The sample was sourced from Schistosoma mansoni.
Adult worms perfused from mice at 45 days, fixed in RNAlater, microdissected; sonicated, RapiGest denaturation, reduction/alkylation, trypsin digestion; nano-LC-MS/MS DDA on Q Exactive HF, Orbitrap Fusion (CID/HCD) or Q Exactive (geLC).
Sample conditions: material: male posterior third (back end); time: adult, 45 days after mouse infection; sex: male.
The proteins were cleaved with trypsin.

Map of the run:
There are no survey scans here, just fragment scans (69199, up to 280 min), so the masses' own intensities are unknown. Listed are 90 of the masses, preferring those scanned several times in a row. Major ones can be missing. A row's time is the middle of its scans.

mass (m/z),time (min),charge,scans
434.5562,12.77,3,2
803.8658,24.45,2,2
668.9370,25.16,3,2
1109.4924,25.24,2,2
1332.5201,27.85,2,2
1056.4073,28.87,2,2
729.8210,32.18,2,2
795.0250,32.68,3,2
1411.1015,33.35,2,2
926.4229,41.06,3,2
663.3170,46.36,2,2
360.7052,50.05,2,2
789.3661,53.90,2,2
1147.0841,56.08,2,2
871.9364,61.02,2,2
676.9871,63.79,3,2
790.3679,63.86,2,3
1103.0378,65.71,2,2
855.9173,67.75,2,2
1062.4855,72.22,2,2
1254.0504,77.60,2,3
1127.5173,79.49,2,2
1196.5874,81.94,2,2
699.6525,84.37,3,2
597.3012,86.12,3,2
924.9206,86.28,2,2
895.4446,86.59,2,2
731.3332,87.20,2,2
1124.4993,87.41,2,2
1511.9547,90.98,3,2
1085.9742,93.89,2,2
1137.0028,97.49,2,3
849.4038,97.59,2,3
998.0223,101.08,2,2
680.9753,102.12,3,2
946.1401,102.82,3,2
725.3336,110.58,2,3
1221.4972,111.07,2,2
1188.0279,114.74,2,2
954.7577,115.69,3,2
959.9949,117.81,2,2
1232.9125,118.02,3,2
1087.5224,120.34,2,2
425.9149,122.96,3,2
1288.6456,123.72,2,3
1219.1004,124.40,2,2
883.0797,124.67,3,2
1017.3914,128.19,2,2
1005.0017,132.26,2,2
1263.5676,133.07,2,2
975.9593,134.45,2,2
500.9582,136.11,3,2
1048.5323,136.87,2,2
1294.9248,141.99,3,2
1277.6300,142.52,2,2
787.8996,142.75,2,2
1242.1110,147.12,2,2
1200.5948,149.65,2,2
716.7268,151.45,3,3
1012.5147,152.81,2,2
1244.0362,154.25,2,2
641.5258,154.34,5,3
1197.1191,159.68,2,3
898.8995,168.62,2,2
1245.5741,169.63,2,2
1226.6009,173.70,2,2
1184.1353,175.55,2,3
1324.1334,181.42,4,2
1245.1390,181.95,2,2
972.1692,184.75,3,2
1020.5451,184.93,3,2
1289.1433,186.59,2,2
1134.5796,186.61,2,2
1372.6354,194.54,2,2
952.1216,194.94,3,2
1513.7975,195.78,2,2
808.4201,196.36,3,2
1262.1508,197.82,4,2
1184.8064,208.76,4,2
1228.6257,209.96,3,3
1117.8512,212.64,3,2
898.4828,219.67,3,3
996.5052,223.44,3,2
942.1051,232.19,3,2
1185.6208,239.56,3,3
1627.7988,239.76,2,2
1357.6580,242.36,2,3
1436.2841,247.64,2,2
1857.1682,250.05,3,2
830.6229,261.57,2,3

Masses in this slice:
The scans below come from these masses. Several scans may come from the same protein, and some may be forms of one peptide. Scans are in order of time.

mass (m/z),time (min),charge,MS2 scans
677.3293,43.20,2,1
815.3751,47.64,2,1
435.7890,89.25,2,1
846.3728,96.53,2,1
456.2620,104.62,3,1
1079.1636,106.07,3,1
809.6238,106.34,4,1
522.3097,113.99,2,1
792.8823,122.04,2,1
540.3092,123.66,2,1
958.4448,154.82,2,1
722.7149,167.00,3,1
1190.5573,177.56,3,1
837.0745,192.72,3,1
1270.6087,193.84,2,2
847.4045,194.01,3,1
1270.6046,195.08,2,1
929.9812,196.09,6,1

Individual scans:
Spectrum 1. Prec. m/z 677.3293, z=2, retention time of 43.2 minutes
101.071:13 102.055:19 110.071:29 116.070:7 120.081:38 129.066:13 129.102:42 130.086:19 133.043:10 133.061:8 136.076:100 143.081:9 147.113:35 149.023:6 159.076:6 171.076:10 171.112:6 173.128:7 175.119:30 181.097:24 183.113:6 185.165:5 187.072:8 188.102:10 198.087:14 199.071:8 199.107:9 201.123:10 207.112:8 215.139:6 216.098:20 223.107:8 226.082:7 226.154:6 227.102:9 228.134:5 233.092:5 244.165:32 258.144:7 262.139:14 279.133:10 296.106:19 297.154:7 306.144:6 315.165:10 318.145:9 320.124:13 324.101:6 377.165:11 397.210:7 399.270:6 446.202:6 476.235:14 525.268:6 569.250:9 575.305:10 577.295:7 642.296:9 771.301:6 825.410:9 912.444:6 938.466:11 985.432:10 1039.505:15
Explained peaks: y1 +K = 147.113, y3 +SY = 397.210, y4 +Q = 525.268, y8 = 938.466, y9 +T = 1039.505, b2 +NT = 216.098, b3 +V = 315.165, y1-H2O = 129.102, y1-NH3 = 130.086, b2-H2O = 198.087, b2-NH3 = 199.071, b3-H2O = 297.154, a2 = 188.102, int. VTG = 258.144, immonium Q = 101.071, immonium E = 102.055, immonium Y = 136.076
Plausible peptides: {"NTVTGENLQSYK": "strong"}
From: CLASP_N domain-containing protein (A0A3Q0KPP7)

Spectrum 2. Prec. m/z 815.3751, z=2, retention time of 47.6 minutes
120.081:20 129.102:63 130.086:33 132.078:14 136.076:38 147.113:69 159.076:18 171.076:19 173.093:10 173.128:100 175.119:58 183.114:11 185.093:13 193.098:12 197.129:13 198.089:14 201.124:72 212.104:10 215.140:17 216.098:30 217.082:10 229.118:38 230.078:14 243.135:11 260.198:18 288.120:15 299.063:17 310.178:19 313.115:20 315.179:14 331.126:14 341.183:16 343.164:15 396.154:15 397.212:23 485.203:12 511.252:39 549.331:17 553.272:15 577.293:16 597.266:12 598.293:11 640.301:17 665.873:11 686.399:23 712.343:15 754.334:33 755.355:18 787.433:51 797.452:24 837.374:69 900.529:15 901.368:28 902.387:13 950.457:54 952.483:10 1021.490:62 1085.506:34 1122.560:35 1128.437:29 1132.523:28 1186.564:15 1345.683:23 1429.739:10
Explained peaks: y1 +K = 147.113, y2 +Y = 310.178, y3 +S = 397.212, y4 +N = 511.252, y5 +E = 640.301, y6 +N = 754.334, y7 +M(ox) = 901.368, y9 +AI = 1085.506, y10 +T = 1186.564, b2 +ID = 229.118, b3 +N = 343.164, y1-H2O = 129.102, y1-NH3 = 130.086, y7-CH4SO = 837.374, y8-CH4SO = 950.457, b6-H2O = 598.293, b7-NH3 = 712.343, a2 = 201.124, int. DNT-H2O = 313.115, int. DNT = 331.126, immonium Y = 136.076
Plausible peptides: {"IDNTTAIM(ox)NENSYK": "very strong"}
From: CLASP_N domain-containing protein (A0A3Q0KPP7)

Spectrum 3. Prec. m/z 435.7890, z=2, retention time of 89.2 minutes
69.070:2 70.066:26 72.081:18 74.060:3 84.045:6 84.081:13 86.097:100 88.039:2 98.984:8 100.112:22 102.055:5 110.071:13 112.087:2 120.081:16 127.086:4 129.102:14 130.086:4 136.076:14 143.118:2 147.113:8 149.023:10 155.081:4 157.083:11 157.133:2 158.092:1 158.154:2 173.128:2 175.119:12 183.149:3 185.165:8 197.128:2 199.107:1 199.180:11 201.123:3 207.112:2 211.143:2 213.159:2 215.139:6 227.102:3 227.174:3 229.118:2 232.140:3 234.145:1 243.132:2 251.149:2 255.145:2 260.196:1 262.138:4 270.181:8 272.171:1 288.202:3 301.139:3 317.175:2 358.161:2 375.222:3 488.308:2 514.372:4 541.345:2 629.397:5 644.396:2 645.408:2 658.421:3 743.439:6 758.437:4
Explained peaks: y1 +K = 147.113, y2 +D = 262.138, y3 +I = 375.222, y4 +L = 488.308, y6 +GV = 644.396, b2 +LL = 227.174, y1-H2O = 129.102, y1-NH3 = 130.086, a2 = 199.180, int. LGV = 270.181, immonium V = 72.081, immonium K-NH3 = 84.081, immonium L/I = 86.097, immonium D = 88.039
Plausible peptides: {"LLGVLIDK": "strong"}
From: TROVE domain-containing protein (A0A5K4F375)

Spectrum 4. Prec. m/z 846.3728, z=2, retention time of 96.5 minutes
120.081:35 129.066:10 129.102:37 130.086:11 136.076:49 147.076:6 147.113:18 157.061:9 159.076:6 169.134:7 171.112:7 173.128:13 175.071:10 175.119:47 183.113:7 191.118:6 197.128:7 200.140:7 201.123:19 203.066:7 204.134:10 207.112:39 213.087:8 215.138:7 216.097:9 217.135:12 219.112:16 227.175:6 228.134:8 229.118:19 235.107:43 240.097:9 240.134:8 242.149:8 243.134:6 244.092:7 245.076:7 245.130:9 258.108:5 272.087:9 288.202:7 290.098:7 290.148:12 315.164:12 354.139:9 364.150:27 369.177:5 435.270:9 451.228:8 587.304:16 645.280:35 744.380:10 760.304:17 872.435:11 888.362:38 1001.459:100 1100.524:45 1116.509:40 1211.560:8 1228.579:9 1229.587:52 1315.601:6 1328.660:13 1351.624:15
Explained peaks: y1 +R = 175.119, y4 +FC(cam)Y = 645.280, y5 +D = 760.304, y6 +Q = 888.362, y7 +I = 1001.459, y8 +V = 1100.524, y9 +Q = 1228.579, y10 +S = 1315.601, b2 +SS = 175.071, b3 +D = 290.098, y9-NH3 = 1211.560, b2-H2O = 157.061, b3-H2O = 272.087, a2 = 147.076, int. SQV = 315.164, immonium F = 120.081, immonium Y = 136.076
Plausible peptides: {"SSDSSQVIQDFC(cam)YR": "very strong"}
From: TROVE domain-containing protein (A0A5K4F375)

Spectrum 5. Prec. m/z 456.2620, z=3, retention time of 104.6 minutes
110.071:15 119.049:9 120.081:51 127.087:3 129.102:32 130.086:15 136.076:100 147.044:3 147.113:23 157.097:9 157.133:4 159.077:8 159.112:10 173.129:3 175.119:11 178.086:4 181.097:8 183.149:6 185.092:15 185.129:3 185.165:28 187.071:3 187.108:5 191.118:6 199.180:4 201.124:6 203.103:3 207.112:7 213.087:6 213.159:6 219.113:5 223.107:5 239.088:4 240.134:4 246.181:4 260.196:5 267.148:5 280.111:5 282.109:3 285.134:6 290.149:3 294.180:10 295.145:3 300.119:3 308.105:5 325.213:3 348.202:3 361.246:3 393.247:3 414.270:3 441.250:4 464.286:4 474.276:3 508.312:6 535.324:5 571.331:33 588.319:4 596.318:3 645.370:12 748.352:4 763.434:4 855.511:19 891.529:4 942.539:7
Explained peaks: y1 +K = 147.113, y2 +L = 260.196, y3 +T = 361.246, y4 +F = 508.312, y5 +H = 645.370, y7 +PI = 855.511, y8 +S = 942.539, b2 +LV = 213.159, y1-H2O = 129.102, y1-NH3 = 130.086, a2 = 185.165, int. DPS-H2O = 282.109, int. DPS = 300.119, int. PIH = 348.202, int. PIHFT = 596.318, immonium H = 110.071, immonium F = 120.081
Plausible peptides: {"LVDPSPIHFTLK": "very strong"}
From: TROVE domain-containing protein (A0A5K4F375)

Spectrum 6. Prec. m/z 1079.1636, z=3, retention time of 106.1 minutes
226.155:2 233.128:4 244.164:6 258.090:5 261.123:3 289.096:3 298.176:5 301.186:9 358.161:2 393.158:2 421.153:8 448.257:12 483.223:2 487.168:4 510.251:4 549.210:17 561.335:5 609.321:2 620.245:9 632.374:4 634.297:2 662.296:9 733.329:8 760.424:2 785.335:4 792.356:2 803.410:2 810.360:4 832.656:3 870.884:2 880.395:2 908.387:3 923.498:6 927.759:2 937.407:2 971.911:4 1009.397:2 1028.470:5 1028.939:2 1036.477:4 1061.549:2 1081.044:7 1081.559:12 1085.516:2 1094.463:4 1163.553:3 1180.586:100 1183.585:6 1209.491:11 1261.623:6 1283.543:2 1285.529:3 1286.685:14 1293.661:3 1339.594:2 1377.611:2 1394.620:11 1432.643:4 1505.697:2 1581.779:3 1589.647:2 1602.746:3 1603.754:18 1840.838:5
Explained peaks: y2 +PK = 244.164, y3 +G = 301.186, y4 +F = 448.257, y5 +L = 561.335, y6 +A = 632.374, y7 +Q = 760.424, y8 +Y = 923.498, y10 +PC(cam) = 1180.586, y11 +I = 1293.661, b10 = 1094.463, b11 +D = 1209.491, b13 +GK = 1394.620, b17(2+) = 971.911, y2-H2O = 226.155, y10-NH3 = 1163.553, b3-H2O = 298.176, b8-H2O = 810.360, int. PY-CO = 233.128, int. PC(cam) = 258.090, int. PY = 261.123, int. C(cam)Q = 289.096, int. PYC(cam) = 421.153, int. PYC(cam)Q = 549.210, int. PC(cam)YQA = 620.245, int. PYC(cam)QI = 662.296, int. PC(cam)YQAL = 733.329
Plausible peptides: {"TLTAGSHC(cam)EHDGKPYC(cam)QIPC(cam)YQALFGPK": "strong"}
From: LIM zinc-binding domain-containing protein (c7454_g2_i1, A0A146MHL9)

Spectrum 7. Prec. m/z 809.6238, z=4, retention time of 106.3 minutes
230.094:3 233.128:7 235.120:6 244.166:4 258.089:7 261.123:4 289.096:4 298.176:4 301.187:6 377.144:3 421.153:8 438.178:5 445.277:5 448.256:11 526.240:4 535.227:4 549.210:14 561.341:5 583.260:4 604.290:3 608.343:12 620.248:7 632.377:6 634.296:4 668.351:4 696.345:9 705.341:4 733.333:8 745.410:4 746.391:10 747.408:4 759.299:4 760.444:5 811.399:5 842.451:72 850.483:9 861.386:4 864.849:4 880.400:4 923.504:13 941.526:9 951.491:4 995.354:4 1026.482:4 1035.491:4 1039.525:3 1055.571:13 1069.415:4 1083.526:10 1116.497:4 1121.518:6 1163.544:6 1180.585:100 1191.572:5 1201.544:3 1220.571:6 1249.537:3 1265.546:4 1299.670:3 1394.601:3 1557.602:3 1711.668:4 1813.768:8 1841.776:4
Same neutral mass as scan 6, in a different charge state and at about the same time. Shared peaks include scan 6's b13, y2, y3, y4, y5, y6, y8 and y10.
Explained peaks: y2 +PK = 244.166, y3 +G = 301.187, y4 +F = 448.256, y5 +L = 561.341, y6 +A = 632.377, y7 +Q = 760.444, y8 +Y = 923.504, y9 +C(cam) = 1083.526, y10 +P = 1180.585, b13 = 1394.601, y10-NH3 = 1163.544, b3-H2O = 298.176, int. PYC(cam) = 421.153, int. PYC(cam)Q = 549.210, int. PC(cam)YQA = 620.248, int. PC(cam)YQAL = 733.333
Plausible peptides: {"TLTAGSHC(cam)EHDGKPYC(cam)QIPC(cam)YQALFGPK": "strong"}
From: LIM zinc-binding domain-containing protein (c7454_g2_i1, A0A146MHL9)
Likely co-fragmented peptide: GDFGWNVPHYQGIK [z=2] - b4 = 377.144, y4 = 445.277, y5 = 608.343, y7 = 842.451, y8 = 941.526

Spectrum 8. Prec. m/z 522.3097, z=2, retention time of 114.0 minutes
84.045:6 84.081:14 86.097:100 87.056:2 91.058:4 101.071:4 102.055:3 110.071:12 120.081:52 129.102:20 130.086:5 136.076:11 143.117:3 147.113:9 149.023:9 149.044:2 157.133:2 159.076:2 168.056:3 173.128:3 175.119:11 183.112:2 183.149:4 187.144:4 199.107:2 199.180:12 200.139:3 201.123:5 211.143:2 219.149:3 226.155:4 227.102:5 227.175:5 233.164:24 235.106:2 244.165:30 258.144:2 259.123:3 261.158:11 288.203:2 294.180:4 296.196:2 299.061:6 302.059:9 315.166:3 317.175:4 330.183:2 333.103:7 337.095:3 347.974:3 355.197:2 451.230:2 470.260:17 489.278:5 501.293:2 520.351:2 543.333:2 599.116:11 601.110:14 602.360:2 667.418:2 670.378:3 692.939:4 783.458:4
Explained peaks: y1 +K = 147.113, y2 +P = 244.165, y4 +PE = 470.260, y6 +SI = 670.378, y7 +L = 783.458, b2 +LF = 261.158, y1-H2O = 129.102, y1-NH3 = 130.086, y2-H2O = 226.155, y3-H2O = 355.197, a2 = 233.164, int. LS-CO = 173.128, int. LS-H2O = 183.112, int. IP-CO = 183.149, int. PE-CO = 199.107, int. LS = 201.123, int. IP = 211.143, int. PE = 227.102, immonium E-H2O = 84.045, immonium K-NH3 = 84.081, immonium L/I = 86.097, immonium E = 102.055, immonium F = 120.081
Plausible peptides: {"LFLSIPEPK": "very strong"}
From: Protein phosphatase methylesterase 1 (A0A3Q0KVG9)

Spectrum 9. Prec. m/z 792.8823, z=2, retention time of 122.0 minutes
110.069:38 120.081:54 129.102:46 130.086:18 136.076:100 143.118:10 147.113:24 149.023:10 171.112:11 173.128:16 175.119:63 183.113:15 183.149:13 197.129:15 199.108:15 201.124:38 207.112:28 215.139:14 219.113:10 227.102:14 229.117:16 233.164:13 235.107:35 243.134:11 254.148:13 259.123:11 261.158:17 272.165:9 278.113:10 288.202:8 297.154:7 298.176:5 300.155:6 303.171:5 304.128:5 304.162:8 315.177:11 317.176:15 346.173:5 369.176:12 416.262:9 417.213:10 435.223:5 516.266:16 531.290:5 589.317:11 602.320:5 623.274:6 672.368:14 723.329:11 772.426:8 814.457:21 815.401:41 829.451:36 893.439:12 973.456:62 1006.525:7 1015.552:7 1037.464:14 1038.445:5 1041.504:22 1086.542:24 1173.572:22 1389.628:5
Explained peaks: y1 +R = 175.119, y5 = 623.274, y9 = 1037.464, b2 +YA = 235.107, b4 +LS = 435.223, y6-CH4SO = 672.368, y9-CH4SO = 973.456, y10-CH4SO = 1086.542, y11-CH4SO = 1173.572, b4-H2O = 417.213, a2 = 207.112, int. IGE = 300.155, immonium Y = 136.076
Plausible peptides: {"YALSIGEDLSM(ox)VDR": "very weak", "DLSGEFIVYSDNPK via the M+1 peak": "very weak"}

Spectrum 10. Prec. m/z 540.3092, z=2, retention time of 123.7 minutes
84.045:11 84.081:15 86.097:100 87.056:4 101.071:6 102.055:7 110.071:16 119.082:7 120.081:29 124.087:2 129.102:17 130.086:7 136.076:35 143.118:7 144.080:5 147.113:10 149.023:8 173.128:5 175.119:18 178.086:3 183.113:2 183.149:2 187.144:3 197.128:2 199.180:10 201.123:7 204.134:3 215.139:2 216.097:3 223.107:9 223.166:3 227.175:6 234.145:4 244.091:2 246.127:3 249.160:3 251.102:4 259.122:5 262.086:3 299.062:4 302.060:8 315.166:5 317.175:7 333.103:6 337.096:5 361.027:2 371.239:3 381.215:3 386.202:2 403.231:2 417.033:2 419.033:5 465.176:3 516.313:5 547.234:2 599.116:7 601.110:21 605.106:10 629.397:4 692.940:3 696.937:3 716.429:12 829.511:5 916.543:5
Explained peaks: y1 +R = 175.119, y3 +LD = 403.231, y4 +I = 516.313, y5 +L = 629.397, y6 +S = 716.429, y7 +L = 829.511, y8 +S = 916.543, b2 +YS = 251.102, y3-NH3 = 386.202, a2 = 223.107, immonium L/I = 86.097, immonium Y = 136.076
Plausible peptides: {"YSLSLILDR": "very strong"}
From: TROVE domain-containing protein (A0A5K4F375)

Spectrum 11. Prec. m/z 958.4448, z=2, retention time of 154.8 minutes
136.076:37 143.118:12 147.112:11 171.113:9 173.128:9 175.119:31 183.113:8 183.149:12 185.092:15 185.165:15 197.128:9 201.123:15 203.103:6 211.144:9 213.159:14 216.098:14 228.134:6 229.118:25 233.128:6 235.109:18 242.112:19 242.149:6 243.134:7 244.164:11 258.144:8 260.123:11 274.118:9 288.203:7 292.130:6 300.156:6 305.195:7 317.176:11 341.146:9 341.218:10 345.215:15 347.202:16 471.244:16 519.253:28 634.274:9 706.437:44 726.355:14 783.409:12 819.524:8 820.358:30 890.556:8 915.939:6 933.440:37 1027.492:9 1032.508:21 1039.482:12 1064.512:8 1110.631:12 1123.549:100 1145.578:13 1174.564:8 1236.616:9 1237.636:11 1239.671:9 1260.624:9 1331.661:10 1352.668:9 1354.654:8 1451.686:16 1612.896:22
Explained peaks: y1 +R = 175.119, y6 = 783.409, y9 +PNE = 1123.549, y10 +I = 1236.616, a2 = 235.109, int. PNE = 341.146, immonium Y = 136.076
Plausible peptides: {"DFNTSDIPNEYGQIFR": "strong"}
From: TROVE domain-containing protein (A0A5K4F375)

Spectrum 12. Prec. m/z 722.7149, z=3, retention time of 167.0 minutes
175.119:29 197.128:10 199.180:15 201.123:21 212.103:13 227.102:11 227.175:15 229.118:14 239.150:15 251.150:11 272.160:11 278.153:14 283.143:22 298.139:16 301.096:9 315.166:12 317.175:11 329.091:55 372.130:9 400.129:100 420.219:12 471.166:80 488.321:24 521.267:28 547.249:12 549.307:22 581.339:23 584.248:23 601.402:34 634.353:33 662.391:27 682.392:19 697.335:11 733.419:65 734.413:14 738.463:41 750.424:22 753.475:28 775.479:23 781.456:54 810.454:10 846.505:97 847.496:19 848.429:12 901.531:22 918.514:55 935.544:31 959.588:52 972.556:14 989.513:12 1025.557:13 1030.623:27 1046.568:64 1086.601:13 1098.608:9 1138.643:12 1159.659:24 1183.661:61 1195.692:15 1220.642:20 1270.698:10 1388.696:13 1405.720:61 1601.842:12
Explained peaks: y2 +MK = 278.153, y5 +SAI = 549.307, y6 +L = 662.391, y7 +L = 775.479, y11 = 1220.642
Plausible peptides: {"TAKPSTFNVDGC(cam)LLLSAIMK": "strong"}
From: Putative lysosome-associated membrane glycoprotein (A0A3Q0KHN9)

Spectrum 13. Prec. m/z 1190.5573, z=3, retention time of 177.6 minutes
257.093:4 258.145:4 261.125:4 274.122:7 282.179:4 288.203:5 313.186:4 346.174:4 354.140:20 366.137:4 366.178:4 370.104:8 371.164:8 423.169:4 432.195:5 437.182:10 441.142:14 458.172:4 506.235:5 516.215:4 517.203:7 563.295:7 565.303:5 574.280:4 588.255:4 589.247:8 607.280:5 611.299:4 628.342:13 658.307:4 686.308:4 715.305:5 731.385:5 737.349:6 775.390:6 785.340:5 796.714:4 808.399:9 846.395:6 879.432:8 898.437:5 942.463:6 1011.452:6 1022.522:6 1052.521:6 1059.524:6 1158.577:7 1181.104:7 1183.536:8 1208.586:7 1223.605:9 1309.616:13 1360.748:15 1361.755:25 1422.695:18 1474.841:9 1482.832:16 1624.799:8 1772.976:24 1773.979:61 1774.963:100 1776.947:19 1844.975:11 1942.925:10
Explained peaks: no assignments
Plausible peptides: unidentified

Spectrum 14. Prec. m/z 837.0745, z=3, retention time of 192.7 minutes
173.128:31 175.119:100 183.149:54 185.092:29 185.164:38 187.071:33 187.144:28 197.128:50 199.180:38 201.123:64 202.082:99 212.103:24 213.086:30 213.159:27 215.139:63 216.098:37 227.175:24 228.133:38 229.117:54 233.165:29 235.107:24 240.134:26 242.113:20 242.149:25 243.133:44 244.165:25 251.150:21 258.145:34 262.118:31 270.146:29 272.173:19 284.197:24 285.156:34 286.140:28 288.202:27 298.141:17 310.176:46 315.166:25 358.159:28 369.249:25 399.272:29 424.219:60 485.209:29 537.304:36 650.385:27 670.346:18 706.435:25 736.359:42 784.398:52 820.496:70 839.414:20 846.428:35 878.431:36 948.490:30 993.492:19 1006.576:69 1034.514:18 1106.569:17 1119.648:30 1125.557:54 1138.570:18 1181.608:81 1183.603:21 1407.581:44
Explained peaks: no assignments
Plausible peptides: unidentified

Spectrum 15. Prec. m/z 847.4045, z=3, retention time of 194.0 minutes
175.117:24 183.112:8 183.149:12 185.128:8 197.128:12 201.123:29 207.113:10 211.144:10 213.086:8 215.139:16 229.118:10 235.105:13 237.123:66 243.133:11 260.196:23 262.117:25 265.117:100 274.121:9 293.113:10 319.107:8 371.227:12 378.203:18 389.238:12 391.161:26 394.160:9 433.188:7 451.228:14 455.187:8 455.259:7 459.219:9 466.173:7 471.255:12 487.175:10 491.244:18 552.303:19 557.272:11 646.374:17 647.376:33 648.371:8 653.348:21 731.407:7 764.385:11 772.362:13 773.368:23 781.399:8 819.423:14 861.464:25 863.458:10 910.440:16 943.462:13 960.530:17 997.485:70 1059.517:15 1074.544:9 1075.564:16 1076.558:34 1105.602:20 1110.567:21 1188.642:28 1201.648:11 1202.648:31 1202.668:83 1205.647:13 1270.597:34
Explained peaks: y2 +LK = 260.196, y3 +E = 389.238, y4 +Y = 552.303, y5 +T = 653.348, y6 +Q = 781.399, y7 +E = 910.440, y8 +S = 997.485, y9 +L = 1110.567, b2 +SL = 201.123, b12 = 1270.597, y3-H2O = 371.227, y6-NH3 = 764.385, b2-H2O = 183.112, int. SC(cam)A = 319.107, int. TYE = 394.160, int. FSC(cam)A = 466.173
Plausible peptides: {"SLFSC(cam)AIGTSFVC(cam)LSEQTYELK": "strong"}
From: Putative lysosome-associated membrane glycoprotein (A0A3Q0KHN9)

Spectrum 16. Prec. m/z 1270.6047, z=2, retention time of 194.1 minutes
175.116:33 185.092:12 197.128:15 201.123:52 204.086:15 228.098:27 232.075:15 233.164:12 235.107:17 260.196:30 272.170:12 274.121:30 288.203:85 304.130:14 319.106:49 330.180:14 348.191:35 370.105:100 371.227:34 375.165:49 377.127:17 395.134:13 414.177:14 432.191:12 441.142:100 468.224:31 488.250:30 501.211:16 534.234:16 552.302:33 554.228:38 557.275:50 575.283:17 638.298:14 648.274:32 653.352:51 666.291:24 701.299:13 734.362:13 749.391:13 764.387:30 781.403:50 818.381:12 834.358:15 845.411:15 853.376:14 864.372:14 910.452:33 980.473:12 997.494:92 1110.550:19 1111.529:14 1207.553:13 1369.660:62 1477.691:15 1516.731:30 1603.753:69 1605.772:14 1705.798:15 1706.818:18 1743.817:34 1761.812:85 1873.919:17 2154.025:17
Same neutral mass as scan 15, at another charge and at about the same time. The peaks in common include scan 15's b2, y2, y4, y5, y6, y7, y8 and y9.
Explained peaks: y2 +LK = 260.196, y4 +YE = 552.302, y5 +T = 653.352, y6 +Q = 781.403, y7 +E = 910.452, y8 +S = 997.494, y9 +L = 1110.550, y11 +VC(cam) = 1369.660, y12 +F = 1516.731, y13 +S = 1603.753, y15 +GT = 1761.812, b2 +SL = 201.123, b3 +F = 348.191, b6 +SC(cam)A = 666.291, y3-H2O = 371.227, y6-NH3 = 764.387, y15-H2O = 1743.817, b3-H2O = 330.180, b6-H2O = 648.274, b8-H2O = 818.381, a6 = 638.298, int. C(cam)A = 232.075, int. FS = 235.107, int. C(cam)L = 274.121, int. SC(cam)A = 319.106, int. FSC(cam)-H2O = 377.127, int. FSC(cam) = 395.134, int. SC(cam)AI = 432.191
Plausible peptides: {"SLFSC(cam)AIGTSFVC(cam)LSEQTYELK": "very strong"}
From: Putative lysosome-associated membrane glycoprotein (A0A3Q0KHN9)

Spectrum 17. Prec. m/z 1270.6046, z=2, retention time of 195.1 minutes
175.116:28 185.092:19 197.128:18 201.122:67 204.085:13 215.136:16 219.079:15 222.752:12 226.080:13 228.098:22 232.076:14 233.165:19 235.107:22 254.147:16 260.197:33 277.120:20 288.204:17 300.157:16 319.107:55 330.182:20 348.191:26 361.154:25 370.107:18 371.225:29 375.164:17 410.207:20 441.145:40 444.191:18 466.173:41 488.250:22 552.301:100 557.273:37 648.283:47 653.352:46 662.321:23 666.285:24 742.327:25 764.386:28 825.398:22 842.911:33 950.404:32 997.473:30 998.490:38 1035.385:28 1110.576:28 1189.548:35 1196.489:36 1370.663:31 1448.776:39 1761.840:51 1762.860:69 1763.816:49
Same precursor as scan 16. The peaks in common include scan 16's b2, b3, b6, y2, y4, y5, y8 and y15.
Explained peaks: y2 +LK = 260.197, y4 +YE = 552.301, y5 +T = 653.352, y8 +SEQ = 997.473, y9 +L = 1110.576, y15 = 1761.840, b2 +SL = 201.122, b3 +F = 348.191, b6 +SC(cam)A = 666.285, y3-H2O = 371.225, y6-NH3 = 764.386, b3-H2O = 330.182, b6-H2O = 648.283, int. SC(cam)A = 319.107, int. C(cam)LS = 361.154, int. FSC(cam)A = 466.173
Plausible peptides: {"SLFSC(cam)AIGTSFVC(cam)LSEQTYELK": "strong"}
From: Putative lysosome-associated membrane glycoprotein (A0A3Q0KHN9)

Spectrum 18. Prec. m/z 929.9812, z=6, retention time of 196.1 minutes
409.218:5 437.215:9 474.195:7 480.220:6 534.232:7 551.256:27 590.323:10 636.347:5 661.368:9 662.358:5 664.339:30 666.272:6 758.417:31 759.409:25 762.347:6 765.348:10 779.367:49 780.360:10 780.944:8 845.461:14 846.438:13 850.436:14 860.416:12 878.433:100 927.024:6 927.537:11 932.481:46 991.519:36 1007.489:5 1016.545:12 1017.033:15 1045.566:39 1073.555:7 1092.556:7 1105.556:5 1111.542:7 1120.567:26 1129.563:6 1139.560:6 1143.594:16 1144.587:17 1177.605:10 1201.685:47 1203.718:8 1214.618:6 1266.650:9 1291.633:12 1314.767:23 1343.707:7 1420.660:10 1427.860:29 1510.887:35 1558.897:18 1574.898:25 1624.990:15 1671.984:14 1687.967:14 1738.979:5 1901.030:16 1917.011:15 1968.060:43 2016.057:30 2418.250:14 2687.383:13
Explained peaks: no assignments
Plausible peptides: none found

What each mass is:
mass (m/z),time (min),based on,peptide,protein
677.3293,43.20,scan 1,NTVTGENLQSYK,CLASP_N domain-containing protein (A0A3Q0KPP7)
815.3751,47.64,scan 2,IDNTTAIM(ox)NENSYK,CLASP_N domain-containing protein (A0A3Q0KPP7)
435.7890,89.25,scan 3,LLGVLIDK,TROVE domain-containing protein (A0A5K4F375)
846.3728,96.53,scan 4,SSDSSQVIQDFC(cam)YR,TROVE domain-containing protein (A0A5K4F375)
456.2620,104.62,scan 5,LVDPSPIHFTLK,TROVE domain-containing protein (A0A5K4F375)
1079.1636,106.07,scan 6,TLTAGSHC(cam)EHDGKPYC(cam)QIPC(cam)YQALFGPK,LIM zinc-binding domain-containing protein (A0A146MHL9)
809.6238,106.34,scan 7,TLTAGSHC(cam)EHDGKPYC(cam)QIPC(cam)YQALFGPK,LIM zinc-binding domain-containing protein (A0A146MHL9)
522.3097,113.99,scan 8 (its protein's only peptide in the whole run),LFLSIPEPK,Protein phosphatase methylesterase 1 (A0A3Q0KVG9) (rests on one peptide)
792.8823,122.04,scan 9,YALSIGEDLSM(ox)VDR (only a guess),-
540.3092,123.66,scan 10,YSLSLILDR,TROVE domain-containing protein (A0A5K4F375)
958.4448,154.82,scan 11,DFNTSDIPNEYGQIFR,TROVE domain-containing protein (A0A5K4F375)
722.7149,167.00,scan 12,TAKPSTFNVDGC(cam)LLLSAIMK,Putative lysosome-associated membrane glycoprotein (A0A3Q0KHN9)
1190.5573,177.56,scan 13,no label,-
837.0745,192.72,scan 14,no label,-
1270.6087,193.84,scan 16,SLFSC(cam)AIGTSFVC(cam)LSEQTYELK,Putative lysosome-associated membrane glycoprotein (A0A3Q0KHN9)
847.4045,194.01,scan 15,SLFSC(cam)AIGTSFVC(cam)LSEQTYELK,Putative lysosome-associated membrane glycoprotein (A0A3Q0KHN9)
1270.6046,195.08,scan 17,SLFSC(cam)AIGTSFVC(cam)LSEQTYELK,Putative lysosome-associated membrane glycoprotein (A0A3Q0KHN9)
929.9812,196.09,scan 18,no label,-

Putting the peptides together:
- Scans 1 and 2: 2 peptides of CLASP_N domain-containing protein (A0A3Q0KPP7). These scans cover residues 298-309 and 421-434 of its 444 residues.
- Scans 3, 4, 5, 10 and 11: 5 peptides of TROVE domain-containing protein (A0A5K4F375). These scans cover residues 69-76, 210-221, 835-843, 1111-1126 and 2755-2768 of its 3239 residues.
- Scans 12, 15, 16 and 17: 2 peptides of Putative lysosome-associated membrane glycoprotein (A0A3Q0KHN9). These scans cover residues 28-47 and 143-164 of its 245 residues.